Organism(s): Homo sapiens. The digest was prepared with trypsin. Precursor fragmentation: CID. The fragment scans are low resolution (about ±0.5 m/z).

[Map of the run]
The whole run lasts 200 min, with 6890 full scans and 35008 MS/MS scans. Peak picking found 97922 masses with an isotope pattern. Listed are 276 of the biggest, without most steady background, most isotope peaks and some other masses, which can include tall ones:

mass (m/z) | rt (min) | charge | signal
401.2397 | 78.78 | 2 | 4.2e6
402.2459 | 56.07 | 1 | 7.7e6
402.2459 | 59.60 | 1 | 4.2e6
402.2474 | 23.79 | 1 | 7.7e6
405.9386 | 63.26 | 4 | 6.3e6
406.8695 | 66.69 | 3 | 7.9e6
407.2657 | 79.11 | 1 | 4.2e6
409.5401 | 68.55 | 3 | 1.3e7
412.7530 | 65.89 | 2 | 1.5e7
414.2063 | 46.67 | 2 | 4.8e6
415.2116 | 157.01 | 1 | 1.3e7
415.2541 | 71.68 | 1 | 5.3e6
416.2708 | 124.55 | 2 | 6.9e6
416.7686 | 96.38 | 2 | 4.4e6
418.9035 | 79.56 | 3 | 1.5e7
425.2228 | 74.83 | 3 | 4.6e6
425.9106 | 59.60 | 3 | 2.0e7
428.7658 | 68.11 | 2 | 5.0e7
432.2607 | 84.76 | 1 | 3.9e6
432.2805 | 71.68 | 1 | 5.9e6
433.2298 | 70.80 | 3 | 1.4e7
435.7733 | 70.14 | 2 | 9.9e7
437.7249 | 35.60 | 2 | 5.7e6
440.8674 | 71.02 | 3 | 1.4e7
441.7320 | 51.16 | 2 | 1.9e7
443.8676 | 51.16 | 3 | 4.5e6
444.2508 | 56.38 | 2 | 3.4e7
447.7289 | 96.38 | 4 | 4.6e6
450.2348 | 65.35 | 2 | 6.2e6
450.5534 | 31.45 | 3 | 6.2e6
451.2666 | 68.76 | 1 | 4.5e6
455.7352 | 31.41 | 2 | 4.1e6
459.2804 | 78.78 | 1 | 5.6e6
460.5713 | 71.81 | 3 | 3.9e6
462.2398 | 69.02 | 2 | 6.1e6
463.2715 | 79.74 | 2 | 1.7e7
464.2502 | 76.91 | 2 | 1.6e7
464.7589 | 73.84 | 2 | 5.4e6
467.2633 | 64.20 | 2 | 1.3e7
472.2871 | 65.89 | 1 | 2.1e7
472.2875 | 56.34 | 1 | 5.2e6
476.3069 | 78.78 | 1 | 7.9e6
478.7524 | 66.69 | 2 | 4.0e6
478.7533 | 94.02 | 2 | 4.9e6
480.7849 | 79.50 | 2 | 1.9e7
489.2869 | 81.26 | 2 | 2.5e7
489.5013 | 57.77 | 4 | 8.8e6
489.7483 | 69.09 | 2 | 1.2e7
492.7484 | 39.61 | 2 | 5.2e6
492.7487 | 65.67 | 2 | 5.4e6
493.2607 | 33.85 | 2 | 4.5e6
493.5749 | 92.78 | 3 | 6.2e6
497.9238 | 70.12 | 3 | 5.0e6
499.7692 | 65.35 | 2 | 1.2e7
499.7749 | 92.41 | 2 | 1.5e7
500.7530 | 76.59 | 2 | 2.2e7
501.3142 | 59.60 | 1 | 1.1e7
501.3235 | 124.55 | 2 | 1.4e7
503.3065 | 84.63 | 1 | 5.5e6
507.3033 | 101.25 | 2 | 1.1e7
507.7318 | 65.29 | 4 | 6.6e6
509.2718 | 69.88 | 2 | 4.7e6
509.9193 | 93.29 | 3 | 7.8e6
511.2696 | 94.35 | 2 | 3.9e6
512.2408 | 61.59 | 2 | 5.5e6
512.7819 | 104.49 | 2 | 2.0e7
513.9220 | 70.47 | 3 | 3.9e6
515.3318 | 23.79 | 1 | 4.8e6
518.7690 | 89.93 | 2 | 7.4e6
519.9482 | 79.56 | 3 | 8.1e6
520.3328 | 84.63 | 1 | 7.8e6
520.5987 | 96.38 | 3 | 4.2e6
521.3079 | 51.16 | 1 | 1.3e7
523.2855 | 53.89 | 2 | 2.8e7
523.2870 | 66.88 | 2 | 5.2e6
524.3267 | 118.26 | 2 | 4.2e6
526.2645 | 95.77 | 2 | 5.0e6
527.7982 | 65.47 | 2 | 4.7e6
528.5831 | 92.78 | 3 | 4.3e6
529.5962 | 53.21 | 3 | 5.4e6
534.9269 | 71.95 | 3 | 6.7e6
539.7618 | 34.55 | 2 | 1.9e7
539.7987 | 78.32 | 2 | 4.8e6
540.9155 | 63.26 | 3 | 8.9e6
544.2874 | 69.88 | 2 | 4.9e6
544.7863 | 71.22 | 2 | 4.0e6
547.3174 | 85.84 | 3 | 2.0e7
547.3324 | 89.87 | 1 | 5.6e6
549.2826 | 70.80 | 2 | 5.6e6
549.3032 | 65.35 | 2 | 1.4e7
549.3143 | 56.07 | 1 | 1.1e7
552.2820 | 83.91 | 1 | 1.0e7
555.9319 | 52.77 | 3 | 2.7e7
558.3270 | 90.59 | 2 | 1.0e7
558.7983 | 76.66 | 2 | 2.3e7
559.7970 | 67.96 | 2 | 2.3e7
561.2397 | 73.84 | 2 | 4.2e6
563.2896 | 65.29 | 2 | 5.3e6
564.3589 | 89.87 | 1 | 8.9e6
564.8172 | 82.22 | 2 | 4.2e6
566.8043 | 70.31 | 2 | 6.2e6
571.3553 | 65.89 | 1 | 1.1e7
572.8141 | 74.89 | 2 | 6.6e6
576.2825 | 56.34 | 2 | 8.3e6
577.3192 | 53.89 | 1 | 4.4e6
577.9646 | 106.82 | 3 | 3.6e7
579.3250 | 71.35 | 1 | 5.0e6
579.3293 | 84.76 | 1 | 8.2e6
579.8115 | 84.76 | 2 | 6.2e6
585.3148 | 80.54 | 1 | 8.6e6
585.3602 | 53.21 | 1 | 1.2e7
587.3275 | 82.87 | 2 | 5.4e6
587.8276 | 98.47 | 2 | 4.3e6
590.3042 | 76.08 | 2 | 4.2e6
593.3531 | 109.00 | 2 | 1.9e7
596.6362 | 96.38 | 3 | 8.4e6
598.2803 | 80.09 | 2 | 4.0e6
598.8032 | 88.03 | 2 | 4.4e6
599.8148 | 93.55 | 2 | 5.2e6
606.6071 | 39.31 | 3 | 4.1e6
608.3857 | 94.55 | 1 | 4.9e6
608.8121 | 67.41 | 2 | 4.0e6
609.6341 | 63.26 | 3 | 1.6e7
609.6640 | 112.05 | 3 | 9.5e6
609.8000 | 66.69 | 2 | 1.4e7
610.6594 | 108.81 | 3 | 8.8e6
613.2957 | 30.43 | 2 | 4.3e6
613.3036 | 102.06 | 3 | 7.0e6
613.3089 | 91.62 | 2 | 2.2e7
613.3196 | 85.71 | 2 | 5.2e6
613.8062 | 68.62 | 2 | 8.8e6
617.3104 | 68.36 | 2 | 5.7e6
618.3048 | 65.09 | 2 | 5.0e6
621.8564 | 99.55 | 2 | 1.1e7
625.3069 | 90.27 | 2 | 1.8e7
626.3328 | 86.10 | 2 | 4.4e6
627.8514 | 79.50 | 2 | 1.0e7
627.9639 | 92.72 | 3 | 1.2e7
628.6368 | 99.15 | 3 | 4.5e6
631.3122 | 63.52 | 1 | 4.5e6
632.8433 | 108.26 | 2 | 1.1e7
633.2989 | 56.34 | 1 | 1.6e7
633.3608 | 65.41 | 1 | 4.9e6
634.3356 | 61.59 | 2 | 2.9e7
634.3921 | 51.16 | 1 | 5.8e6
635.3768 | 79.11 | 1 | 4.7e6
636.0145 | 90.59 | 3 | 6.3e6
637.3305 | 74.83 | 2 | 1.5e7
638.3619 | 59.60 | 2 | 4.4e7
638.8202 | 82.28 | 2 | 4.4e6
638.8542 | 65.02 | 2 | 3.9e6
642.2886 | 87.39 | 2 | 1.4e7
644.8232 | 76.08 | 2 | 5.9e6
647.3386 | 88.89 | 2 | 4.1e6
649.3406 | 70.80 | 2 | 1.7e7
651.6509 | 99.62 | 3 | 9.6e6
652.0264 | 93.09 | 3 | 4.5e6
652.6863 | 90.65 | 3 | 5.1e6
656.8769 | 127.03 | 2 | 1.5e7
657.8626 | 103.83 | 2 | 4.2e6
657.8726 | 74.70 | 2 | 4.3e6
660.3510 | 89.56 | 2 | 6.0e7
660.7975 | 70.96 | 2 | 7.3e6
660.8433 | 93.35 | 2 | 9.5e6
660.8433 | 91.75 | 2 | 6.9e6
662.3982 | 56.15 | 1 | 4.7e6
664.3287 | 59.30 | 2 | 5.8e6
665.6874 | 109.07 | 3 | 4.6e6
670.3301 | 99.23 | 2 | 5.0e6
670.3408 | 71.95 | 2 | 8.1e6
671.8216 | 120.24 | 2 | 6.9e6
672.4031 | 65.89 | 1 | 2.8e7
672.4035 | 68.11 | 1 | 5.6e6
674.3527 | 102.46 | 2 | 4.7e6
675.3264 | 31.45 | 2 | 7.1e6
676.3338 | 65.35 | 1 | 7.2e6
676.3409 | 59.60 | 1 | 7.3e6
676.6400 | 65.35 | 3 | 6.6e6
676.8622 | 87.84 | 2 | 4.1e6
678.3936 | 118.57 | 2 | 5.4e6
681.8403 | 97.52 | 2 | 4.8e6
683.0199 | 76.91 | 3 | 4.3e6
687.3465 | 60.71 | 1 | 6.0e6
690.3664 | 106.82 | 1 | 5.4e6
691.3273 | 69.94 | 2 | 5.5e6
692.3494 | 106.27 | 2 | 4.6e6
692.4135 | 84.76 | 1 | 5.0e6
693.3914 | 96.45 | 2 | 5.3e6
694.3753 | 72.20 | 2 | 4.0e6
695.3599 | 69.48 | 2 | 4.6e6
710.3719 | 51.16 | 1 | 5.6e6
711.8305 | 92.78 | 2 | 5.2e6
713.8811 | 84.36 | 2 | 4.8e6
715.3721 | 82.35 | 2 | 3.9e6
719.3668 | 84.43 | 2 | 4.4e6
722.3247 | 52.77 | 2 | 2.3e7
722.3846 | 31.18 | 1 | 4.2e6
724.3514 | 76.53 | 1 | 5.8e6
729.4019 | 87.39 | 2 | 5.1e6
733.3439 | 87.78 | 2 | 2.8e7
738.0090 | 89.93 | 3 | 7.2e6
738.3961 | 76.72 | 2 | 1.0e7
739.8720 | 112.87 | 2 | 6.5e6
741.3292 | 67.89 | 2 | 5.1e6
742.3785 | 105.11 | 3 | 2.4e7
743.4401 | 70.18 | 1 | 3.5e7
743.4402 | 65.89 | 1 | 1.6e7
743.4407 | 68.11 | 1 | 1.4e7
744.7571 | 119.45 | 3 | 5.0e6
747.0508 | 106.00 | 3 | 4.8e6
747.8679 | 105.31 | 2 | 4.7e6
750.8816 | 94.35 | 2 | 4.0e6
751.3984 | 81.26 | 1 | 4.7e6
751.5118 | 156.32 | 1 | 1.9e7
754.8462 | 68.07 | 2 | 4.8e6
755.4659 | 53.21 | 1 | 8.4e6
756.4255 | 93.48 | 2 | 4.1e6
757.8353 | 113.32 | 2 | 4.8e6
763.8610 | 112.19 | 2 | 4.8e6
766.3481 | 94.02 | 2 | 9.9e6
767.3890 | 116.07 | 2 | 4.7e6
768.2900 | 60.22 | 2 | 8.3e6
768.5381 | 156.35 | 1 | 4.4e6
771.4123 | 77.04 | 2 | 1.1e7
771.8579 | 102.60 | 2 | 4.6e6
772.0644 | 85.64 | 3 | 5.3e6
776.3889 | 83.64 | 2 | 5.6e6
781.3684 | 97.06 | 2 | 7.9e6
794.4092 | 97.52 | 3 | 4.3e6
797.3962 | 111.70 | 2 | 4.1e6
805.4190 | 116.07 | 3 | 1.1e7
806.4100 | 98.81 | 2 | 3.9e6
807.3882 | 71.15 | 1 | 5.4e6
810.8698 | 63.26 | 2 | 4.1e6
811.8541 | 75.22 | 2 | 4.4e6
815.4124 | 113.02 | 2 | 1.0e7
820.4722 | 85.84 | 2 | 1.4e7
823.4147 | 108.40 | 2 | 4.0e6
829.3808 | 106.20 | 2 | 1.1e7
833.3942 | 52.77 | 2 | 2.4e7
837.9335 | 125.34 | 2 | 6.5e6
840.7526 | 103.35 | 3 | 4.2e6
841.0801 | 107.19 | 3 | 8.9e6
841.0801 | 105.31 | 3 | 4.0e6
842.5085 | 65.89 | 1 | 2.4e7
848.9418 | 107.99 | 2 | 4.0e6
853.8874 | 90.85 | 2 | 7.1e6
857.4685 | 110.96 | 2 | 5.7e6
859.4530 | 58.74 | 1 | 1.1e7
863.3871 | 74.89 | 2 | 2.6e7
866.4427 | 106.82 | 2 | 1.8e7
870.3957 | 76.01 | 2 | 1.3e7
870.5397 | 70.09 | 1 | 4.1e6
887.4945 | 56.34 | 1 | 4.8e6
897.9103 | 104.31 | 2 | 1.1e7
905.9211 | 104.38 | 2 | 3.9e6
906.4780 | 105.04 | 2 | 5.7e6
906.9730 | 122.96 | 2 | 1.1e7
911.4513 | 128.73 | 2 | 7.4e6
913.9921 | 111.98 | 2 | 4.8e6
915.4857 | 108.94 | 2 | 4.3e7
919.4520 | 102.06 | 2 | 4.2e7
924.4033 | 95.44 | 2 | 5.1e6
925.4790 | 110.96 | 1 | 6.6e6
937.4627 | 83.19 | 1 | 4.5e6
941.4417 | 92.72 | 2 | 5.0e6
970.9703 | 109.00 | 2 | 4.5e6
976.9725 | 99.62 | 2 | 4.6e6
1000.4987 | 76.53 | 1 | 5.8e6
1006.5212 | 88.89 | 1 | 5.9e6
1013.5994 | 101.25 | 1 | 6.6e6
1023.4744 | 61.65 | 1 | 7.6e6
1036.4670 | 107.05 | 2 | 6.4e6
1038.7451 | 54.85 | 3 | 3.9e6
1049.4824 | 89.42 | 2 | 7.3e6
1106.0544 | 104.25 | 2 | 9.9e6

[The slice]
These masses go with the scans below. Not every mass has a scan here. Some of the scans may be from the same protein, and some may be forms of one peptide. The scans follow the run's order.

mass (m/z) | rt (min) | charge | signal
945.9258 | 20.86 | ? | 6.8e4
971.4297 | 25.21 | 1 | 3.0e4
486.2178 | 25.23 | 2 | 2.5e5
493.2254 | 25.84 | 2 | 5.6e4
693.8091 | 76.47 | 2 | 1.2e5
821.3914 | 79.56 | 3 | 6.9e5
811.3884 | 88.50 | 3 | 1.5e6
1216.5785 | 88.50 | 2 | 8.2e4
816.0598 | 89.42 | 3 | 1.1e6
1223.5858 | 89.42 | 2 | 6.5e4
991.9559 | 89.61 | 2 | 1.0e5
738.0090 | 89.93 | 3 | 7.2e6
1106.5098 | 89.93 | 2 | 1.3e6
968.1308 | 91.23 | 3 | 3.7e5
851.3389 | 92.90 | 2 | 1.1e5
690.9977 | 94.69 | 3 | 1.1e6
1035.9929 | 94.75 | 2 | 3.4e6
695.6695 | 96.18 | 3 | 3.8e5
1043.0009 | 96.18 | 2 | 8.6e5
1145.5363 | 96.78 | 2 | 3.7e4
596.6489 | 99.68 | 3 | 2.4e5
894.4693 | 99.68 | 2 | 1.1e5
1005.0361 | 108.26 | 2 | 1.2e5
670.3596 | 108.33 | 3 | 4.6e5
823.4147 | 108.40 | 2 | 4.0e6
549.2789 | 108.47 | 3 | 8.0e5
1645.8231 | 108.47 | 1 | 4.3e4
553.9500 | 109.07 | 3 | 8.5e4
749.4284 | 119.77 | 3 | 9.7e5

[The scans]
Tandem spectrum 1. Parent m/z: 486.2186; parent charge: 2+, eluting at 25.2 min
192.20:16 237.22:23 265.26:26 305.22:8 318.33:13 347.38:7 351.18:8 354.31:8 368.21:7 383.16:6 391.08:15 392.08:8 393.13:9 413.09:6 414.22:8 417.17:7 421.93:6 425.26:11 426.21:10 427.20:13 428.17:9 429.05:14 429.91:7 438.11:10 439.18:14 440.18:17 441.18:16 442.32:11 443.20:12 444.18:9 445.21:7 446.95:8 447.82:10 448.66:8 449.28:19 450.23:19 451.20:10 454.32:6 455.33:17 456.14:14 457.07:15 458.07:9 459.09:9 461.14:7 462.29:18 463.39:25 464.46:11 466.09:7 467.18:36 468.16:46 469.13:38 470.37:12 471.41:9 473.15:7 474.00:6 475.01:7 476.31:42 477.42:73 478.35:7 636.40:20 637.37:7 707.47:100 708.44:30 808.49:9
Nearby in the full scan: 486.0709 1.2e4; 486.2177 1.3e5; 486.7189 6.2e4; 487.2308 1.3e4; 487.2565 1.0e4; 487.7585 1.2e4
Peptide call: YTAC(cam)ETAR (firm, 99%)
Source protein: Prothrombin (F2, P00734)
Fragment matches: a2 = 237.22, b2 = 265.26, b3-H2O = 318.33, y3 = 347.38, y6++ = 354.31, y4 = 476.31, precursor-H2O++ = 477.42, y5 = 636.40, y5 M+1 = 637.37, y6 = 707.47, y6 M+1 = 708.44, y7 = 808.49

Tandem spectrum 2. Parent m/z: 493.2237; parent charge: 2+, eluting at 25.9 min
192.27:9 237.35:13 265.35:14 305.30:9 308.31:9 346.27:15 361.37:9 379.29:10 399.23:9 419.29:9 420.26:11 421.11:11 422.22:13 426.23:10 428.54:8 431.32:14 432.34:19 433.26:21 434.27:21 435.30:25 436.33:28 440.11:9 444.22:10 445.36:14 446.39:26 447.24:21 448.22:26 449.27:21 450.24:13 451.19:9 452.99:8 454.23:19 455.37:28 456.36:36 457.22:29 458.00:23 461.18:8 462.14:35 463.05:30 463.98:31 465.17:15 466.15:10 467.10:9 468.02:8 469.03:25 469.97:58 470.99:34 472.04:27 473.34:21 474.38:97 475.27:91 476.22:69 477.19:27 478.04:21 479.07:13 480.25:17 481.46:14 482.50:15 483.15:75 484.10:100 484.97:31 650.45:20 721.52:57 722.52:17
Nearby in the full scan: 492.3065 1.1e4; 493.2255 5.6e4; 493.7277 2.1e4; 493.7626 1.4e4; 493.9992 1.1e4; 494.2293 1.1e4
Peptide call: unknown

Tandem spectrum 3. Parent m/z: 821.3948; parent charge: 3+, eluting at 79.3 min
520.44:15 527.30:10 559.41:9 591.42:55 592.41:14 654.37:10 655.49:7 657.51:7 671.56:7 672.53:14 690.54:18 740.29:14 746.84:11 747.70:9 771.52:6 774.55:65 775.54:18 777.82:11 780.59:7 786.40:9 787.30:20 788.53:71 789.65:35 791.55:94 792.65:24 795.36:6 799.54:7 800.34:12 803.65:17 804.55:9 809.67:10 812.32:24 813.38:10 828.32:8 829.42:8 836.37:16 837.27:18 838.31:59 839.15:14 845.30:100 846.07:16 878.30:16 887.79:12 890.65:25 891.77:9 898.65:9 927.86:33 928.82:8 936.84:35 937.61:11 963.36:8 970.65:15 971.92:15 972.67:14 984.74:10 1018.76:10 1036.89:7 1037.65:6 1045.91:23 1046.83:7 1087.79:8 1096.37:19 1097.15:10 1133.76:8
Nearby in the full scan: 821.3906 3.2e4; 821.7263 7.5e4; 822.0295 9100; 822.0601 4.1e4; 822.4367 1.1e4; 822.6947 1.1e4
Peptide call: RQEC(pam)SIPVC(cam)GQDQVTVAM(ox)TPR (tentative, 55%) / RQEC(pam)SIPVC(cam)GQDQVTVAMTP(ox)R (speculative, 15%)
Source protein: Prothrombin (F2, P00734), if the peptide is right
Fragment matches (best match): y4 = 520.44, y5 = 591.42, y5 M+1 = 592.41, b5-H2O = 657.51, y6-H2O = 672.53, y6 = 690.54, b6-NH3 = 771.52, y7-NH3 = 774.55, y7-NH3 M+1 = 775.54, y14-H2O++ = 780.59, b6 = 788.53, y7 = 791.55, y7 M+1 = 792.65, y15++ = 838.31, y8 = 890.65, y8 M+1 = 891.77, b16++ = 936.84, y9 = 1018.76, b18++ = 1045.91, b19++ = 1096.37, y10 = 1133.76

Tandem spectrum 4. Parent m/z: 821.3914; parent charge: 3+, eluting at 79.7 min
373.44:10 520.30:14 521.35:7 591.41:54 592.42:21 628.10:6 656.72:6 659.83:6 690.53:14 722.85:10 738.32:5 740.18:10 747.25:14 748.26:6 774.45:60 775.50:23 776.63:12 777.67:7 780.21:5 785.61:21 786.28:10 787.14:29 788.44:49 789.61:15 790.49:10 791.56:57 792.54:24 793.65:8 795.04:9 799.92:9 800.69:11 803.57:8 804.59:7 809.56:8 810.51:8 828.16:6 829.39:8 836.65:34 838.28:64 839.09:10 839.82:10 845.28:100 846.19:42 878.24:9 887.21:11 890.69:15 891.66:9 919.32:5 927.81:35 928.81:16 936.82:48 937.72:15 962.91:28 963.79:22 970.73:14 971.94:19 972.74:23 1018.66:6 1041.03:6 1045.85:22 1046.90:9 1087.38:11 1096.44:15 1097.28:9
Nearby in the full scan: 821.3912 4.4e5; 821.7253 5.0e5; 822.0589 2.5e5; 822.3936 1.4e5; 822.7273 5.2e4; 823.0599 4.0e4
Peptide call: RQEC(cam)SIPVC(pam)GQDQVTVAM(ox)TPR (tentative, 60%)
Source protein: Prothrombin (F2, P00734), if the peptide is right
Fragment matches: y3 = 373.44, y4 = 520.30, y5 = 591.41, y5 M+1 = 592.42, y12++ = 659.83, y6 = 690.53, b12++ = 722.85, y13++ = 747.25, b6 = 774.45, b6 M+1 = 775.50, b13++ = 787.14, y7 = 791.56, y7 M+1 = 792.54, b14++ = 836.65, y15++ = 845.28, b15-H2O++ = 878.24, b15++ = 887.21, y8 = 890.69, y8 M+1 = 891.66, b16-H2O++ = 927.81, b16++ = 936.82, b8 = 970.73, b17++ = 971.94, y9 = 1018.66, b18++ = 1045.85, b19++ = 1096.44

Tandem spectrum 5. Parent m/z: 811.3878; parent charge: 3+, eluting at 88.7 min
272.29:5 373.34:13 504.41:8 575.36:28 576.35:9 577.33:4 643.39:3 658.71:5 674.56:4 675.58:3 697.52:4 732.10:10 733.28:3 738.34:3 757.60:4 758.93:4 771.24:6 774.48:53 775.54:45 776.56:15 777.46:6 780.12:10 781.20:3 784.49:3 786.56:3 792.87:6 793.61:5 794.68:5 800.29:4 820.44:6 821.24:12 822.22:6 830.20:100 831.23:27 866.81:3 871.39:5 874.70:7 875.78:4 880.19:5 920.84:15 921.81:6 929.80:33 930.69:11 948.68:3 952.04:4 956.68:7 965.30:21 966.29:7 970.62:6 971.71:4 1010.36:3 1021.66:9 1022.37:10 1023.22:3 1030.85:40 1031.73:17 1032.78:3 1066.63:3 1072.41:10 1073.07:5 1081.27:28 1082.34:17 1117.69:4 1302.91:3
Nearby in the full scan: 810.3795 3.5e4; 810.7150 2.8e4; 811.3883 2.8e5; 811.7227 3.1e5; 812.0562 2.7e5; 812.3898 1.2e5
Peptide call: RQEC(cam)SIPVC(cam)GQDQVTVAMTPR (firm, 99%)
Source protein: Prothrombin (F2, P00734)
Fragment matches: y2 = 272.29, y3 = 373.34, y4 = 504.41, y5 = 575.36, y5 M+1 = 576.35, y6 = 674.56, y13++ = 732.10, b6 = 774.48, y7 = 775.54, y7 M+1 = 776.56, b13++ = 780.12, y15-H2O++ or b14-NH3++ = 821.24, y15++ = 830.20, y8 = 874.70, y8 M+1 = 875.78, b15++ = 880.19, b16++ = 929.80, b17++ = 965.30, b8 = 970.62, b8 M+1 = 971.71, b18-H2O++ = 1021.66, b18++ = 1030.85, b19-H2O++ or b19-NH3++ = 1072.41, b19++ = 1081.27, y10 = 1117.69

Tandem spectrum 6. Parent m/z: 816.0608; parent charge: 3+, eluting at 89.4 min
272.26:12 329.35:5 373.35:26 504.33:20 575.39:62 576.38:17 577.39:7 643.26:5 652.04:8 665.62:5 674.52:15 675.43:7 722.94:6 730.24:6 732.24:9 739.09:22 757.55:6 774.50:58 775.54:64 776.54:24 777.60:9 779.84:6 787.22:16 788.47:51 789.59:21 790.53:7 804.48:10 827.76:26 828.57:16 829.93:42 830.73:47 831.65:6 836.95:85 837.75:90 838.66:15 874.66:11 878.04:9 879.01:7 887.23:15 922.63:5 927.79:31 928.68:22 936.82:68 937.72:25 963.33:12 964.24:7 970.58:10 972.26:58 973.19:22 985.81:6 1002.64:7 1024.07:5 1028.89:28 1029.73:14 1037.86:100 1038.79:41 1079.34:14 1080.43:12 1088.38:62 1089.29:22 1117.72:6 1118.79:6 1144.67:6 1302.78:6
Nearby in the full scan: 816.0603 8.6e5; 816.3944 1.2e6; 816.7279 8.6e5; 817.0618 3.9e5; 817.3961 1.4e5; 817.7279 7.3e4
Compared with scan 5, this peptide measures about 14.02 Da heavier. Recurring here: scan 5's y2, y3, y4, y5, y6, y7, y8 and y10. Shifted by that mass, divided by the ion's charge: scan 5's b13++ to 787.22, b15++ to 887.23, b16++ to 936.82, b17++ to 972.26, b18++ to 1037.86.
Peptide call: RQEC(cam)SIPVC(pam)GQDQVTVAMTPR (good, 90%)
Source protein: Prothrombin (F2, P00734)
Fragment matches: y2 = 272.26, y3 = 373.35, y4 = 504.33, y5 = 575.39, y5 M+1 = 576.38, y12++ = 652.04, b11++ = 665.62, y6 = 674.52, y6 M+1 = 675.43, b12++ = 722.94, y13++ = 739.09, y7-H2O = 757.55, b6 = 774.50, y7 = 775.54, y7 M+1 = 776.54, b13++ = 787.22, y14++ = 788.47, y8 = 874.66, b15-H2O++ = 878.04, b15++ = 887.23, b16++ = 936.82, b8 = 970.58, b17++ = 972.26, y9 = 1002.64, b18++ = 1037.86, b19-H2O++ = 1079.34, b19++ = 1088.38, y10 = 1117.72, b9 = 1144.67, y12 = 1302.78

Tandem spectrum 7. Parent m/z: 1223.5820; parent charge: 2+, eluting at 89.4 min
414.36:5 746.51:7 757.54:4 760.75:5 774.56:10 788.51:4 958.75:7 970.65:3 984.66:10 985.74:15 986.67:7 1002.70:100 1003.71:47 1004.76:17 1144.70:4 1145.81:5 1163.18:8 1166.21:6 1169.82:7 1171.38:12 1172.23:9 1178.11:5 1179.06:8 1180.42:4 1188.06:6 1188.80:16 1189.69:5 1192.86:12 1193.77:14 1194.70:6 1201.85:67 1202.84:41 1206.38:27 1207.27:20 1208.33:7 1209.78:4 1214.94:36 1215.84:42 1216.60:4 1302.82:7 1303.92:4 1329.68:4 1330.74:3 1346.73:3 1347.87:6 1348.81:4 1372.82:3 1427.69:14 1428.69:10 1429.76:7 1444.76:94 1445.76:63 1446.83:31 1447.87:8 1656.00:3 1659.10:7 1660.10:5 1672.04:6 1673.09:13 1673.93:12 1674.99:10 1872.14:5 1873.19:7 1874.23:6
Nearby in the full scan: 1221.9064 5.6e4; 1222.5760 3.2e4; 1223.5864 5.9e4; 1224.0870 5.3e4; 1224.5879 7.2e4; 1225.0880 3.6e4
Same neutral mass as scan 6, in a different charge state and at about the same time. Shared peaks include that scan's b6, b8, b9, y9, y12 and y14++.
Peptide call: RQEC(cam)SIPVC(pam)GQDQVTVAMTPR (good, 90%)
Source protein: Prothrombin (F2, P00734)
Fragment matches: b3 = 414.36, a6 = 746.51, b6 = 774.56, y14++ = 788.51, b8 = 970.65, y9-H2O = 984.66, y9-NH3 = 985.74, y9-NH3 M+1 = 986.67, y9 = 1002.70, y9 M+1 = 1003.71, b9 = 1144.70, y20++ = 1145.81, b10 = 1201.85, b10 M+1 = 1202.84, precursor-H2O++ = 1214.94, y12 = 1302.82, y12 M+1 = 1303.92, b11 = 1329.68, b11 M+1 = 1330.74, b12-NH3 = 1427.69, b12-NH3 M+1 = 1428.69, b12 = 1444.76, b12 M+1 = 1445.76, y15-NH3 = 1656.00, b14 = 1672.04, y15 = 1673.09, y15 M+1 = 1673.93, b16 = 1872.14, y17 = 1873.19, y17 M+1 = 1874.23

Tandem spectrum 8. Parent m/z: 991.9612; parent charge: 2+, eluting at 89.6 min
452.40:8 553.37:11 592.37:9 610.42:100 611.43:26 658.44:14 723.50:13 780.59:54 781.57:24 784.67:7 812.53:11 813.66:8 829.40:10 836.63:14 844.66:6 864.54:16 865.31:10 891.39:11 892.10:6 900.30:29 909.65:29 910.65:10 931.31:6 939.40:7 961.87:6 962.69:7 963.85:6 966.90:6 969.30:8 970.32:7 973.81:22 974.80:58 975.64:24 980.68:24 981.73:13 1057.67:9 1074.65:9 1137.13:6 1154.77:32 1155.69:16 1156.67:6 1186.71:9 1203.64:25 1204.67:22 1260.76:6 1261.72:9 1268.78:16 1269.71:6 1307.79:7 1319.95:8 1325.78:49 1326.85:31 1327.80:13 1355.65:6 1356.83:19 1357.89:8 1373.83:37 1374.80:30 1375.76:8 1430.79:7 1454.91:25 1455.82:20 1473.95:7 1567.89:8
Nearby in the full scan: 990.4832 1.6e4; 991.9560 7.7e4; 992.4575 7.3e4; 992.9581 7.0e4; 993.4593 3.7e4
Peptide call: LAAC(cam)LEGNC(pam)AEGLGTNYR (good, 90%)
Source protein: Prothrombin (F2, P00734)
Fragment matches: y3 = 452.40, y4 = 553.37, y5-H2O = 592.37, y5 = 610.42, y5 M+1 = 611.43, b6 = 658.44, y6 = 723.50, y7 = 780.59, y7 M+1 = 781.57, y14++ = 784.67, b8-NH3 = 812.53, y15++ = 864.54, y16++ = 900.30, y8 = 909.65, y8 M+1 = 910.65, y9-H2O = 962.69, y9 = 980.68, y9 M+1 = 981.73, b10-NH3 = 1057.67, b10 = 1074.65, y10 = 1154.77, y10 M+1 = 1155.69, b11-NH3 = 1186.71, b11 = 1203.64, b11 M+1 = 1204.67, b12 = 1260.76, y11 = 1268.78, y11 M+1 = 1269.71, y12-H2O = 1307.79, y12 = 1325.78, y12 M+1 = 1326.85, b13-H2O = 1355.65, b13-NH3 = 1356.83, b13-NH3 M+1 = 1357.89, b13 = 1373.83, b13 M+1 = 1374.80, b14 = 1430.79, y13 = 1454.91, y13 M+1 = 1455.82, y14 = 1567.89

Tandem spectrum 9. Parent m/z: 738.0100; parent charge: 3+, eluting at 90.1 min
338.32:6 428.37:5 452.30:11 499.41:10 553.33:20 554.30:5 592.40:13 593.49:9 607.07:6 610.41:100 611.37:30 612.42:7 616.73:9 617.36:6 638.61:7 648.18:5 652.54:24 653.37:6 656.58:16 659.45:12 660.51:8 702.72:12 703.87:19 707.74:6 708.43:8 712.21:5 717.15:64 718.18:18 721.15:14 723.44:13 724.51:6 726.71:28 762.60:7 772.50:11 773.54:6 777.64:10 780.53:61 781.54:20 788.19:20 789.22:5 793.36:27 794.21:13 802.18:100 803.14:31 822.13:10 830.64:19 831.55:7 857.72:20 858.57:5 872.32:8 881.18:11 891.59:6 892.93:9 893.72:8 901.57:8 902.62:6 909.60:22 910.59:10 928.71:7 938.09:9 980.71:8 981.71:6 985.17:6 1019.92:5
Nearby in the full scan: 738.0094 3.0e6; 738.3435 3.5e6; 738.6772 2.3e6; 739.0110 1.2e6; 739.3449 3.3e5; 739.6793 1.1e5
Compared with scan 8, this peptide measures about 229.10 Da heavier. Shared peaks include that scan's y3, y4, y5, y6, y7, y8 and y9.
Peptide call: DKLAAC(cam)LEGNC(cam)AEGLGTNYR (firm, 99%)
Source protein: Prothrombin (F2, P00734)
Fragment matches: y2 = 338.32, b4 = 428.37, y3 = 452.30, b5 = 499.41, y4 = 553.33, y4 M+1 = 554.30, y5-H2O = 592.40, y5 = 610.41, y5 M+1 = 611.37, b11++ = 616.73, b12++ = 652.54, y12++ = 656.58, b6 = 659.45, b13++ = 717.15, y13++ = 721.15, y6 = 723.44, y6 M+1 = 724.51, b7 = 772.50, b7 M+1 = 773.54, y14++ = 777.64, y7 = 780.53, y7 M+1 = 781.54, b15++ = 802.18, b16++ = 830.64, y15++ = 857.72, b17++ = 881.18, y8-H2O = 891.59, y16++ = 892.93, b8 = 901.57, b8 M+1 = 902.62, y8 = 909.60, y8 M+1 = 910.59, y17++ = 928.71, b18++ = 938.09, y9 = 980.71, y9 M+1 = 981.71, y18++ = 985.17

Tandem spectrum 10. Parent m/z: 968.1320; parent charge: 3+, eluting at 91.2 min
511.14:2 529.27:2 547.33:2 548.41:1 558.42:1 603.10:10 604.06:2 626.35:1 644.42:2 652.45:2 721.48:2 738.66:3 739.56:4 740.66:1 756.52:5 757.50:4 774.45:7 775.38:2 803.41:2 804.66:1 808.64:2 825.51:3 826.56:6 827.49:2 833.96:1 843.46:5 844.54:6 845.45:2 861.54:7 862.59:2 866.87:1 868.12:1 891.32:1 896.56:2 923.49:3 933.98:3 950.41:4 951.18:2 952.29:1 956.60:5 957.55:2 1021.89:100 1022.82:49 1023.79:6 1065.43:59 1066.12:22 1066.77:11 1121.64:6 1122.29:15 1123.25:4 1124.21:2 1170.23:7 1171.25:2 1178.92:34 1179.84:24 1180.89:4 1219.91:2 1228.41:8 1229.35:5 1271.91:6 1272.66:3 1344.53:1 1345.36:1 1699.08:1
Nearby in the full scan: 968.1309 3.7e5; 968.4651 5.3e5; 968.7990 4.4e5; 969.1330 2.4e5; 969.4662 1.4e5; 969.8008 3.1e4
Peptide call: SEGSSVNLSPPLEQC(pam)VPDRGQQYQGR (tentative, 40%)
Source protein: Prothrombin (F2, P00734), if the peptide is right
Fragment matches: b6-H2O = 529.27, y10++ = 603.10, y11++ = 652.45, y12++ = 739.56, b8 = 774.45, b8 M+1 = 775.38, b9-H2O = 843.46, b9 = 861.54, b9 M+1 = 862.59, y17++ = 1021.89, y18++ = 1065.43, y19++ = 1121.64, y20++ = 1178.92, y21++ = 1228.41

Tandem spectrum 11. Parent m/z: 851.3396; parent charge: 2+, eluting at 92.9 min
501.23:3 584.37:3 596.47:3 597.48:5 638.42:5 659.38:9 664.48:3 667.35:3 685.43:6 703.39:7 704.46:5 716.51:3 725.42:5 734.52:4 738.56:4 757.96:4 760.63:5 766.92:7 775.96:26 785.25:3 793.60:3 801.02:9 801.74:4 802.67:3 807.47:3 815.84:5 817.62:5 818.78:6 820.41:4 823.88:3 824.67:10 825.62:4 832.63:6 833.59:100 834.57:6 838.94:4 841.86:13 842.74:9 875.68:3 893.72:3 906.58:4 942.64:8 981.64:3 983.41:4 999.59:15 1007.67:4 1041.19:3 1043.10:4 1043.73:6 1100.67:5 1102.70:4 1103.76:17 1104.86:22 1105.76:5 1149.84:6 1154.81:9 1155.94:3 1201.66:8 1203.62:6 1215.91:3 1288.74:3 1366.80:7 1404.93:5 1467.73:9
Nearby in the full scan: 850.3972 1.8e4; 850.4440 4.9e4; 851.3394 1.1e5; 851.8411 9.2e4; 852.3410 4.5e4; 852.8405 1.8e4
Peptide call: NPDSSTTGPWC(cam)YTTD (firm, 99%)
Source protein: Prothrombin (F2, P00734)
Fragment matches: b6-H2O = 584.37, y5 = 659.38, b7-H2O = 685.43, b7 = 703.39, y7 = 942.64, y8 = 999.59, b10 = 1043.73, y9 = 1100.67, y10 = 1201.66, b11 = 1203.62, y11 = 1288.74, b12 = 1366.80, b13 = 1467.73

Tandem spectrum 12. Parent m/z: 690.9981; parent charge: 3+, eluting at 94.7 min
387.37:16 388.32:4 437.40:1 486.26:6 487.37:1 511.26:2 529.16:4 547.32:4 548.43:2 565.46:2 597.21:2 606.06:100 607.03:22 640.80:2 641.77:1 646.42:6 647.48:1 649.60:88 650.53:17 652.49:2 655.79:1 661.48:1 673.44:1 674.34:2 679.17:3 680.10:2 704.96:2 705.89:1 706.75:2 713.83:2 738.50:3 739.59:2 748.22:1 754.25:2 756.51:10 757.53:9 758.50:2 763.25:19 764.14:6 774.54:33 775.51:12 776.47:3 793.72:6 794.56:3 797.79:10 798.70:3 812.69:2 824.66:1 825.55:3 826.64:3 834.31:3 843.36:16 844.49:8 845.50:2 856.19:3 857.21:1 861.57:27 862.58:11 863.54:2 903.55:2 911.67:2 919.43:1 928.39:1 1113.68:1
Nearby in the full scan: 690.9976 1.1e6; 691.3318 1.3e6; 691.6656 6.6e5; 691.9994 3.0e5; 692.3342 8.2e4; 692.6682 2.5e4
Peptide call: SEGSSVNLSPPLEQC(cam)VPDR (firm, 98%)
Source protein: Prothrombin (F2, P00734)
Fragment matches: y3 = 387.37, y3 M+1 = 388.32, b6 = 547.32, b6 M+1 = 548.43, y10++ = 606.06, y5 = 646.42, y5 M+1 = 647.48, y11++ or b13++ = 649.60, b8-H2O or y6-H2O = 756.51, y13++ = 763.25, y6 or b8 = 774.54, b15++ = 793.72, y14++ = 812.69, b16++ = 843.36, y15++ = 856.19, b9 = 861.57, b9 M+1 = 862.58, y9 = 1113.68

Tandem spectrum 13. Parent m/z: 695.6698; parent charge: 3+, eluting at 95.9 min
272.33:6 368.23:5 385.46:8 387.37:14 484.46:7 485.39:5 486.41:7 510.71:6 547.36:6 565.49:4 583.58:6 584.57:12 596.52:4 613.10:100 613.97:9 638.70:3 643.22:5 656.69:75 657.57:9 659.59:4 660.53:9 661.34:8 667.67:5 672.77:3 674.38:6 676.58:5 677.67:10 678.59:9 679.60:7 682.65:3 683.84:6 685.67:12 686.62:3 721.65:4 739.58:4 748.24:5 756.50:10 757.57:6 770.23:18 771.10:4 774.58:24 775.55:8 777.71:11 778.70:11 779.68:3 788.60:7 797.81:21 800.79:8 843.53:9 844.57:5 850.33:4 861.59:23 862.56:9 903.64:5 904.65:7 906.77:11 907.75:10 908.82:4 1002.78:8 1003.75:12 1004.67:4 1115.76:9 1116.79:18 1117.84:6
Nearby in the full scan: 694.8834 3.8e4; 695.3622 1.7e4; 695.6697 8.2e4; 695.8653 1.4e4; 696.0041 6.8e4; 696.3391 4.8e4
Against scan 12, the neutral mass is about 14.02 Da heavier. Shared peaks include that scan's b6, b9 and y3. Shifted by that mass, divided by the ion's charge: that scan's y5 to 660.53, y10++ to 613.10, y13++ to 770.23.
Peptide call: SEGSSVNLSPPLEQC(pam)VPDR (good, 90%)
Source protein: Prothrombin (F2, P00734)
Fragment matches: y2-H2O = 272.33, y3 = 387.37, y4 = 486.41, b6 = 547.36, y10++ = 613.10, y11++ = 656.69, y5 = 660.53, b8-H2O = 756.50, y13++ = 770.23, b8 = 774.58, b8 M+1 = 775.55, y6 = 788.60, b9-H2O = 843.53, b9 = 861.59, b9 M+1 = 862.56, y16++ = 906.77

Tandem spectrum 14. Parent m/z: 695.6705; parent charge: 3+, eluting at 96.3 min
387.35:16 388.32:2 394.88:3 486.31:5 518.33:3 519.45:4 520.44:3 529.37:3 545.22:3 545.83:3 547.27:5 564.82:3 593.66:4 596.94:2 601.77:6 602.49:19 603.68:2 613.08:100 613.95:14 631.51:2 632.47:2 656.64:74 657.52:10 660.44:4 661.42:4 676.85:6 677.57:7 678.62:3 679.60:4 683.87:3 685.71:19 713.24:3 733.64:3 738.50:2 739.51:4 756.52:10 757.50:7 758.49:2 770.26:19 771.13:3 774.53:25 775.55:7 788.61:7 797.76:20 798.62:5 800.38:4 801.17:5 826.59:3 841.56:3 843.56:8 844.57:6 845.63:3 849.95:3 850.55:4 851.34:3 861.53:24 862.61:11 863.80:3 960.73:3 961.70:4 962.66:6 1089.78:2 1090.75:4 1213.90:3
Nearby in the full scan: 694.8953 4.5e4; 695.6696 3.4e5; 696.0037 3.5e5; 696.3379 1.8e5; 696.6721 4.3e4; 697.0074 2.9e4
The same precursor as scan 13 and at about the same time. Recurring here: scan 13's b9, y3, y4, y5, y6, y10++, y11++ and y13++.
Peptide call: SEGSSVNLSPPLEQC(pam)VPDR (good, 90%)
Source protein: Prothrombin (F2, P00734)
Fragment matches: y3 = 387.35, y3 M+1 = 388.32, y4 = 486.31, b6-H2O = 529.37, b6 = 547.27, y10++ = 613.08, y11++ = 656.64, y5 = 660.44, b8-H2O = 756.52, y13++ = 770.26, b8 = 774.53, b8 M+1 = 775.55, y6 = 788.61, b9-H2O = 843.56, b9 = 861.53, b9 M+1 = 862.61

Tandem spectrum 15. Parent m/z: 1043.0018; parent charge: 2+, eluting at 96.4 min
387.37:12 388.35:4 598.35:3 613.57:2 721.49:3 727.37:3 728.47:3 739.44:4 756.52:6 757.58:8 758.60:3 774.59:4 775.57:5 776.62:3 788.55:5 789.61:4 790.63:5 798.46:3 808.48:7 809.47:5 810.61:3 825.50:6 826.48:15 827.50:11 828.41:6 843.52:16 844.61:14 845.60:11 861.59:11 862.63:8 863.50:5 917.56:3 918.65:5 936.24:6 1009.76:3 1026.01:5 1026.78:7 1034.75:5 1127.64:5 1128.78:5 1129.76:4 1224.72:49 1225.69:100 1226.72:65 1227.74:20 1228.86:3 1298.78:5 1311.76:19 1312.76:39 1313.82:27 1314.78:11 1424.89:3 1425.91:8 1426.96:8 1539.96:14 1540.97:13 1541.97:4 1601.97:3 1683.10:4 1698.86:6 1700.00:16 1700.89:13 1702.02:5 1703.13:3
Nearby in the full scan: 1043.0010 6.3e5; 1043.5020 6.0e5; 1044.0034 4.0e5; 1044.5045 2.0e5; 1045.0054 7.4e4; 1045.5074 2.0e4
The same neutral mass as scan 14, at another charge and at about the same time. Shared peaks include that scan's b8, b9, y3 and y6.
Peptide call: SEGSSVNLSPPLEQC(pam)VPDR (fair, 70%)
Source protein: Prothrombin (F2, P00734), if the peptide is right
Fragment matches: y3 = 387.37, y3 M+1 = 388.35, b8-H2O = 756.52, b8-NH3 = 757.58, b8-NH3 M+1 = 758.60, b8 = 774.59, y6 = 788.55, b9-H2O = 843.52, b9 = 861.59, y7 = 917.56, y9 = 1127.64, y10 = 1224.72, y11 = 1311.76, y12 = 1424.89, b14 = 1425.91, b14 M+1 = 1426.96, b16 = 1698.86

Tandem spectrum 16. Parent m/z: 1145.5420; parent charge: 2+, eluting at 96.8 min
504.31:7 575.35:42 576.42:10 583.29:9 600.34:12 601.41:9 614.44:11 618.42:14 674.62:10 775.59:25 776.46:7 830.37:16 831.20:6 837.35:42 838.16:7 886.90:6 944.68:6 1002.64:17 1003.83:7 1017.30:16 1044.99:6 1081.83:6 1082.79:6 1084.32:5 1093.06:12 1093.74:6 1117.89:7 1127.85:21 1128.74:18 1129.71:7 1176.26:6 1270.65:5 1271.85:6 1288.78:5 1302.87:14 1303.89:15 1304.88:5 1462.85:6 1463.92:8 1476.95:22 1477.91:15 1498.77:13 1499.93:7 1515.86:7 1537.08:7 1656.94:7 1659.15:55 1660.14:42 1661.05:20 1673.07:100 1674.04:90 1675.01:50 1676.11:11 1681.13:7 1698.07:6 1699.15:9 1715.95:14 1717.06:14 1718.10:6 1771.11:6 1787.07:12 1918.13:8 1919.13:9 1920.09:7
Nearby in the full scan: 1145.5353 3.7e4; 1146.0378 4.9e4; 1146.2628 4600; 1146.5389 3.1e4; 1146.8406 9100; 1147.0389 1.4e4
Peptide call: QE(me)C(cam)SIPVC(cam)GQDQVTVAMTPR (speculative, 25%) / QEC(cam)SIPVC(cam)GQD(me)QVTVAMTPR (speculative, 20%)
Source protein: Prothrombin (F2, P00734), if the peptide is right
Fragment matches (best match): y4 = 504.31, y5 = 575.35, y5 M+1 = 576.42, b5-H2O = 614.44, y6 = 674.62, y7 = 775.59, y7 M+1 = 776.46, y15++ = 830.37, y16++ = 886.90, y9 = 1002.64, y9 M+1 = 1003.83, y19++ = 1081.83, y10 = 1117.89, b11-H2O = 1270.65, b11-NH3 = 1271.85, b11 = 1288.78, y12 = 1302.87, y13 = 1462.85, b13-NH3 = 1498.77, b13-NH3 M+1 = 1499.93, b13 = 1515.86, y15 = 1659.15, y15 M+1 = 1660.14, b15-H2O = 1698.07, b15 = 1715.95, b15 M+1 = 1717.06, b16 = 1787.07, b17 = 1918.13, b17 M+1 = 1919.13

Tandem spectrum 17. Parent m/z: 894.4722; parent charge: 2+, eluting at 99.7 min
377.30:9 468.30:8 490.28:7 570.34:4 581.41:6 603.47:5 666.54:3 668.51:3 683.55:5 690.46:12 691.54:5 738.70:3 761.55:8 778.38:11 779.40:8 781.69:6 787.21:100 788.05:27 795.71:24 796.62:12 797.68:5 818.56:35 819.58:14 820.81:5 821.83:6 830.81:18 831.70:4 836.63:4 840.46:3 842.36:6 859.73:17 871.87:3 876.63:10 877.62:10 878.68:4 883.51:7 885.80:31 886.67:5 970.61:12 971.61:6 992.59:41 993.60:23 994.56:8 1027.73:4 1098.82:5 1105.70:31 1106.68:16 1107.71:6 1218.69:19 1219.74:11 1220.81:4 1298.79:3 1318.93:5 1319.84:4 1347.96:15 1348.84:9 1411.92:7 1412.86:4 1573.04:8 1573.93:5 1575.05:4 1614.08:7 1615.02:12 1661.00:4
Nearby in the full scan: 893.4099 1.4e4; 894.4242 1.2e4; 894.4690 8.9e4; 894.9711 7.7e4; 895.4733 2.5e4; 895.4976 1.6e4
Peptide call: KSPQELLC(pam)GASLISDR (good, 90%)
Source protein: Prothrombin (F2, P00734)
Fragment matches: y3 = 377.30, y4 = 490.28, b5 = 570.34, y5 = 603.47, b6-NH3 = 666.54, b6 = 683.55, y6 = 690.46, y6 M+1 = 691.54, y13++ = 738.70, y7 = 761.55, y14++ = 787.21, y8 = 818.56, y8 M+1 = 819.58, y15++ = 830.81, precursor-H2O++ = 885.80, b8 = 970.61, b8 M+1 = 971.61, y9 = 992.59, y9 M+1 = 993.60, b9 = 1027.73, y10 = 1105.70, y10 M+1 = 1106.68, y11 = 1218.69, y11 M+1 = 1219.74, b12 = 1298.79, y12 = 1347.96, y12 M+1 = 1348.84, b13 = 1411.92, b13 M+1 = 1412.86, y14 = 1573.04, y14 M+1 = 1573.93, b15 = 1614.08

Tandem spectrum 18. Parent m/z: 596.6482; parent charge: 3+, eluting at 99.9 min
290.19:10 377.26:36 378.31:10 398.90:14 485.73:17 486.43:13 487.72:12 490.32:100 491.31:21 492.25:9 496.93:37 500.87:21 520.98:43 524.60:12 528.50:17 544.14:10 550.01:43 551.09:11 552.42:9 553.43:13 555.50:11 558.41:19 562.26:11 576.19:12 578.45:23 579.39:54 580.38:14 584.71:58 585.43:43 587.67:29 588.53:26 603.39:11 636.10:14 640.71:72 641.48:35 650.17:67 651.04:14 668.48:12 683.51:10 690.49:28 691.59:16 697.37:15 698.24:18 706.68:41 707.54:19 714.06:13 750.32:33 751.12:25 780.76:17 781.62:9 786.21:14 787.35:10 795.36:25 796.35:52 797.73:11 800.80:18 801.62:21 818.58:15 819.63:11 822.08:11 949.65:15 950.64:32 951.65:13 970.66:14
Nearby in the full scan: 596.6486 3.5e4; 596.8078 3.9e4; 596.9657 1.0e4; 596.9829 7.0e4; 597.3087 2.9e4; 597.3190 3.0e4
Same neutral mass as scan 17, at another charge and at about the same time. Shared peaks include scan 17's b6, b8, y3, y4, y5, y6 and y8.
Peptide call: KSPQELLC(pam)GASLISDR (good, 90%)
Source protein: Prothrombin (F2, P00734)
Fragment matches: y2 = 290.19, y3 = 377.26, y3 M+1 = 378.31, b7++ = 398.90, b8++ = 485.73, y4 = 490.32, y4 M+1 = 491.31, y9++ = 496.93, b10++ = 550.01, b5-H2O = 552.42, y5 = 603.39, b12++ = 650.17, b6 = 683.51, y6 = 690.49, y6 M+1 = 691.59, b13++ = 706.68, b14++ = 750.32, b7 = 796.35, y8 = 818.58, b8 = 970.66

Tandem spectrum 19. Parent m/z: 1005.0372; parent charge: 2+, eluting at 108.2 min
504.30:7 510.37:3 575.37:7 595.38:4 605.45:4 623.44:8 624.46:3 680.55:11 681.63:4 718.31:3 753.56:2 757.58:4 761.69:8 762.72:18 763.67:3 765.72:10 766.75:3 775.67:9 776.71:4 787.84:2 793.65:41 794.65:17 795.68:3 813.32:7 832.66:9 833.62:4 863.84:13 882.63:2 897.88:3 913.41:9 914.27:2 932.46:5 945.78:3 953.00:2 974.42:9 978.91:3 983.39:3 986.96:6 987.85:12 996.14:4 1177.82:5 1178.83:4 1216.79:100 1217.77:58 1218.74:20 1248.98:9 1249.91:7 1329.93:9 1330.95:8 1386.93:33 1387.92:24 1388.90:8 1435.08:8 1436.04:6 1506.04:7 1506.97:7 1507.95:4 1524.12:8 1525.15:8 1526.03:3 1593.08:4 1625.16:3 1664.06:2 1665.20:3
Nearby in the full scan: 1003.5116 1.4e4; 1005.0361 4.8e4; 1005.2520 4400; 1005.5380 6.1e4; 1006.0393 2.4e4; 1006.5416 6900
Peptide call: LAVTTHGLPC(pam)LAWASAQAK (fair, 75%)
Source protein: Prothrombin (F2, P00734), if the peptide is right
Fragment matches: b6-H2O = 605.45, b6 = 623.44, b6 M+1 = 624.46, b7 = 680.55, b7 M+1 = 681.63, y7 = 761.69, y14++ = 762.72, a8 = 765.72, b8-H2O = 775.67, b8-H2O M+1 = 776.71, b8 = 793.65, b8 M+1 = 794.65, y15++ = 813.32, y8 = 832.66, y8 M+1 = 833.62, y16++ = 863.84, y17++ = 913.41, y9 = 945.78, b11 = 1177.82, b11 M+1 = 1178.83, y11 = 1216.79, y11 M+1 = 1217.77, b12 = 1248.98, b12 M+1 = 1249.91, y12 = 1329.93, y12 M+1 = 1330.95, y13 = 1386.93, y13 M+1 = 1387.92, b13 = 1435.08, b13 M+1 = 1436.04, y14 = 1524.12, y14 M+1 = 1525.15, b15 = 1593.08, y15 = 1625.16, b16 = 1664.06

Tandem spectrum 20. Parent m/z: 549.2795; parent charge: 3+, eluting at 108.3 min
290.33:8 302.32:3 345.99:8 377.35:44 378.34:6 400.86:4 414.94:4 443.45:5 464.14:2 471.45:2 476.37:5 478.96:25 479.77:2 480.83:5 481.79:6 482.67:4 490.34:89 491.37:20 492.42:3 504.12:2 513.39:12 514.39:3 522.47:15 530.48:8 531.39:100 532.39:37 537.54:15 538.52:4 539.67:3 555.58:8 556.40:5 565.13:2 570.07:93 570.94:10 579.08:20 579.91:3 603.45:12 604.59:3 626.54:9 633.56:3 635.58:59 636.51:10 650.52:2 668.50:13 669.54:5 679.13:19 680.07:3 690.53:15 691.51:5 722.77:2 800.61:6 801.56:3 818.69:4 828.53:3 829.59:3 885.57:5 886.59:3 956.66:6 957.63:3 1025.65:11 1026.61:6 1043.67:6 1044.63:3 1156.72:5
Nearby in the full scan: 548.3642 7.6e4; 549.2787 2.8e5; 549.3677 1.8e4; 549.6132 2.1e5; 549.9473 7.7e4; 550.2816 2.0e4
Against scan 18, this peptide measures about 142.11 Da lighter. The peaks in common include that scan's y2, y3, y4, y5, y6 and y8. Moved by the same mass, divided by the ion's charge: that scan's b8 to 828.53 (b7 here), b8++ to 414.94 (b7++ here), b10++ to 478.96 (b9++ here), b12++ to 579.08 (b11++ here), b13++ to 635.58 (b12++ here).
Peptide call: SPQELLC(cam)GASLISDR (firm, 99%)
Source protein: Prothrombin (F2, P00734)
Fragment matches: y2 = 290.33, y5++ = 302.32, y6++ = 345.99, y3 = 377.35, y3 M+1 = 378.34, b7++ = 414.94, b8++ = 443.45, b9++ = 478.96, y4 = 490.34, y4 M+1 = 491.37, b10-H2O++ = 513.39, b10++ = 522.47, y10-H2O++ or b5-H2O = 537.54, b11-H2O++ = 570.07, b11++ = 579.08, y5 = 603.45, y5 M+1 = 604.59, b12-H2O++ = 626.54, b12++ = 635.58, b6-H2O = 650.52, b6 = 668.50, b6 M+1 = 669.54, b13++ = 679.13, y6 = 690.53, y6 M+1 = 691.51, y8 = 818.69, b7 = 828.53, b8 = 885.57, b8 M+1 = 886.59, b9 = 956.66, b9 M+1 = 957.63, b10-H2O = 1025.65, b10 = 1043.67, b10 M+1 = 1044.63, b11 = 1156.72

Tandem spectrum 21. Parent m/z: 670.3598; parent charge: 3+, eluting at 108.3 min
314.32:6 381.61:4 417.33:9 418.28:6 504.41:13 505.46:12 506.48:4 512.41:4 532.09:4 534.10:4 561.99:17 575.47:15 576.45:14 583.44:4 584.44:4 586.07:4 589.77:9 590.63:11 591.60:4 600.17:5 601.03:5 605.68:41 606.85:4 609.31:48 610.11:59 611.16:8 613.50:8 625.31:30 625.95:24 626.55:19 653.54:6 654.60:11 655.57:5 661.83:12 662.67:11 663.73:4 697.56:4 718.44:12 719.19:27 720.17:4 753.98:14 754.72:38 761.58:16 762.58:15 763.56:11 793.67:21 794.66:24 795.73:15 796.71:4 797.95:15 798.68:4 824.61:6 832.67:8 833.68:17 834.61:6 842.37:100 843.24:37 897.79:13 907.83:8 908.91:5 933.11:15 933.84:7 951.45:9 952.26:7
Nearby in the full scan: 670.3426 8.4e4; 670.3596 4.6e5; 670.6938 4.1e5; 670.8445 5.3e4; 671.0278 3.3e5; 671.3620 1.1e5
Peptide call: not identified

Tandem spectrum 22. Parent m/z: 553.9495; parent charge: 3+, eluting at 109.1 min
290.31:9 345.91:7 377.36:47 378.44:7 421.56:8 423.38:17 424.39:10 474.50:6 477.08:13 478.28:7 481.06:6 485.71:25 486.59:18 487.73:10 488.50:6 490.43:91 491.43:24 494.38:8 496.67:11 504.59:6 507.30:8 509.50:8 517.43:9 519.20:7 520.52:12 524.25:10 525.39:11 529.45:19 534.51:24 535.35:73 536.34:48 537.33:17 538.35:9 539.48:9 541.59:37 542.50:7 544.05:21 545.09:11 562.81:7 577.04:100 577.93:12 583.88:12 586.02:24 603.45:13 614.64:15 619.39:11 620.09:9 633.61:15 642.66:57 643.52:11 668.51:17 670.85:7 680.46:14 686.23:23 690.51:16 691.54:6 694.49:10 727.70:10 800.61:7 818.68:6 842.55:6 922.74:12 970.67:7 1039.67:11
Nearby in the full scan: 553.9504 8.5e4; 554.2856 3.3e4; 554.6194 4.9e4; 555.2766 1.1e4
Relative to scan 20, this peptide measures about 14.01 Da heavier. The peaks in common include that scan's b6, y2, y3, y4, y5, y6, y6++ and y8. Moved by the same mass, divided by the ion's charge: that scan's b7 to 842.55, b9 to 970.67, b10++ to 529.45, b11++ to 586.02, b12++ to 642.66.
Peptide call: SPQELLC(pam)GASLISDR (fair, 75%)
Source protein: Prothrombin (F2, P00734), if the peptide is right
Fragment matches: y2 = 290.31, y6++ = 345.91, y3 = 377.36, y3 M+1 = 378.44, b9-H2O++ = 477.08, y4 = 490.43, y4 M+1 = 491.43, b10-H2O++ = 520.52, b10++ = 529.45, b11-H2O++ = 577.04, b11++ = 586.02, y5 = 603.45, b12-H2O++ = 633.61, b12++ = 642.66, b6 = 668.51, b13++ = 686.23, y6 = 690.51, y6 M+1 = 691.54, y8-H2O = 800.61, y8 = 818.68, b7 = 842.55, b9 = 970.67

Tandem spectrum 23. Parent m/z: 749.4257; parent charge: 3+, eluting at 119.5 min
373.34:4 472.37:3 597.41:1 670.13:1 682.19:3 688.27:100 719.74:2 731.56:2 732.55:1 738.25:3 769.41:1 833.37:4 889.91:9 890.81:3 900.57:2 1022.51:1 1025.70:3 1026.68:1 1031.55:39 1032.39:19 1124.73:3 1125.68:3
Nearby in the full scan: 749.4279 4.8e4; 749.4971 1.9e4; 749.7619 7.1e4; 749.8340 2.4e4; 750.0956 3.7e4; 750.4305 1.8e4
Peptide call: GQPSVLQVVNLPIVER(me)PVC(cam)K (speculative, 20%) / GQPSVLQVVNLPIVE(me)RPVC(cam)K (speculative, 15%)
Source protein: Prothrombin (F2, P00734), if the peptide is right
Fragment matches (best match): y12++ = 719.74, y14++ = 833.37, y15++ = 889.91, b10 = 1022.51, y18++ = 1031.55

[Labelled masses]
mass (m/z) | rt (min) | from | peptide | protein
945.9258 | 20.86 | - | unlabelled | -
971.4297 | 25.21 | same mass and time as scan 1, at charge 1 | YTAC(cam)ETAR | F2
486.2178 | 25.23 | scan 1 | YTAC(cam)ETAR | F2
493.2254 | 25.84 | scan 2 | unlabelled | -
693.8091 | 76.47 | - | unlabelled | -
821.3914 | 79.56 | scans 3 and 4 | RQEC(cam)SIPVC(pam)GQDQVTVAM(ox)TPR (uncertain) | F2, if the peptide is right
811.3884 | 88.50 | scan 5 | RQEC(cam)SIPVC(cam)GQDQVTVAMTPR | F2
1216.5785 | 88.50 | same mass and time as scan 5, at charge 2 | RQEC(cam)SIPVC(cam)GQDQVTVAMTPR | F2
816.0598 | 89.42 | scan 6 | RQEC(cam)SIPVC(pam)GQDQVTVAMTPR | F2
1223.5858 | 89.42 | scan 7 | RQEC(cam)SIPVC(pam)GQDQVTVAMTPR | F2
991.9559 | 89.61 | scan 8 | LAAC(cam)LEGNC(pam)AEGLGTNYR | F2
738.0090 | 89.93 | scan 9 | DKLAAC(cam)LEGNC(cam)AEGLGTNYR | F2
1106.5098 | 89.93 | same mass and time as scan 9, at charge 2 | DKLAAC(cam)LEGNC(cam)AEGLGTNYR | F2
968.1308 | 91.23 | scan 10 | SEGSSVNLSPPLEQC(pam)VPDRGQQYQGR (only a guess) | F2, if the peptide is right
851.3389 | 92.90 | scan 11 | NPDSSTTGPWC(cam)YTTD | F2
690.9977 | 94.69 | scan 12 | SEGSSVNLSPPLEQC(cam)VPDR | F2
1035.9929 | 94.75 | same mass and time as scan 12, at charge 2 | SEGSSVNLSPPLEQC(cam)VPDR | F2
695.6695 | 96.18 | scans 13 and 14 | SEGSSVNLSPPLEQC(pam)VPDR | F2
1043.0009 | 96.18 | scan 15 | SEGSSVNLSPPLEQC(pam)VPDR (uncertain) | F2, if the peptide is right
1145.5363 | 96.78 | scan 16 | QE(me)C(cam)SIPVC(cam)GQDQVTVAMTPR (only a guess) | F2, if the peptide is right
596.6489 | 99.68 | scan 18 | KSPQELLC(pam)GASLISDR | F2
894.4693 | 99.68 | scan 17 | KSPQELLC(pam)GASLISDR | F2
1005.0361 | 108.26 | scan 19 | LAVTTHGLPC(pam)LAWASAQAK (uncertain) | F2, if the peptide is right
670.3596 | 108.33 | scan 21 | unlabelled | -
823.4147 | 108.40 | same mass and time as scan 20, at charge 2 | SPQELLC(cam)GASLISDR | F2
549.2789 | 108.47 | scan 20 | SPQELLC(cam)GASLISDR | F2
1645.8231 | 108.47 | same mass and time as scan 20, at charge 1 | SPQELLC(cam)GASLISDR | F2
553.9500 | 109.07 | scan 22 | SPQELLC(pam)GASLISDR (uncertain) | F2, if the peptide is right
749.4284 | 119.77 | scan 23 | GQPSVLQVVNLPIVER(me)PVC(cam)K (only a guess) | F2, if the peptide is right

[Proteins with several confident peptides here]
- Scans 1, 5, 6, 7, 8, 9, 11, 12, 13, 14, 17, 18 and 20: 8 peptides of Prothrombin (F2, P00734). These scans cover residues 87-94, 98-117, 159-173, 178-217 and 384-399 of its 622 residues. Scans 3, 4, 10, 15, 16, 19, 22 and 23 may belong here too.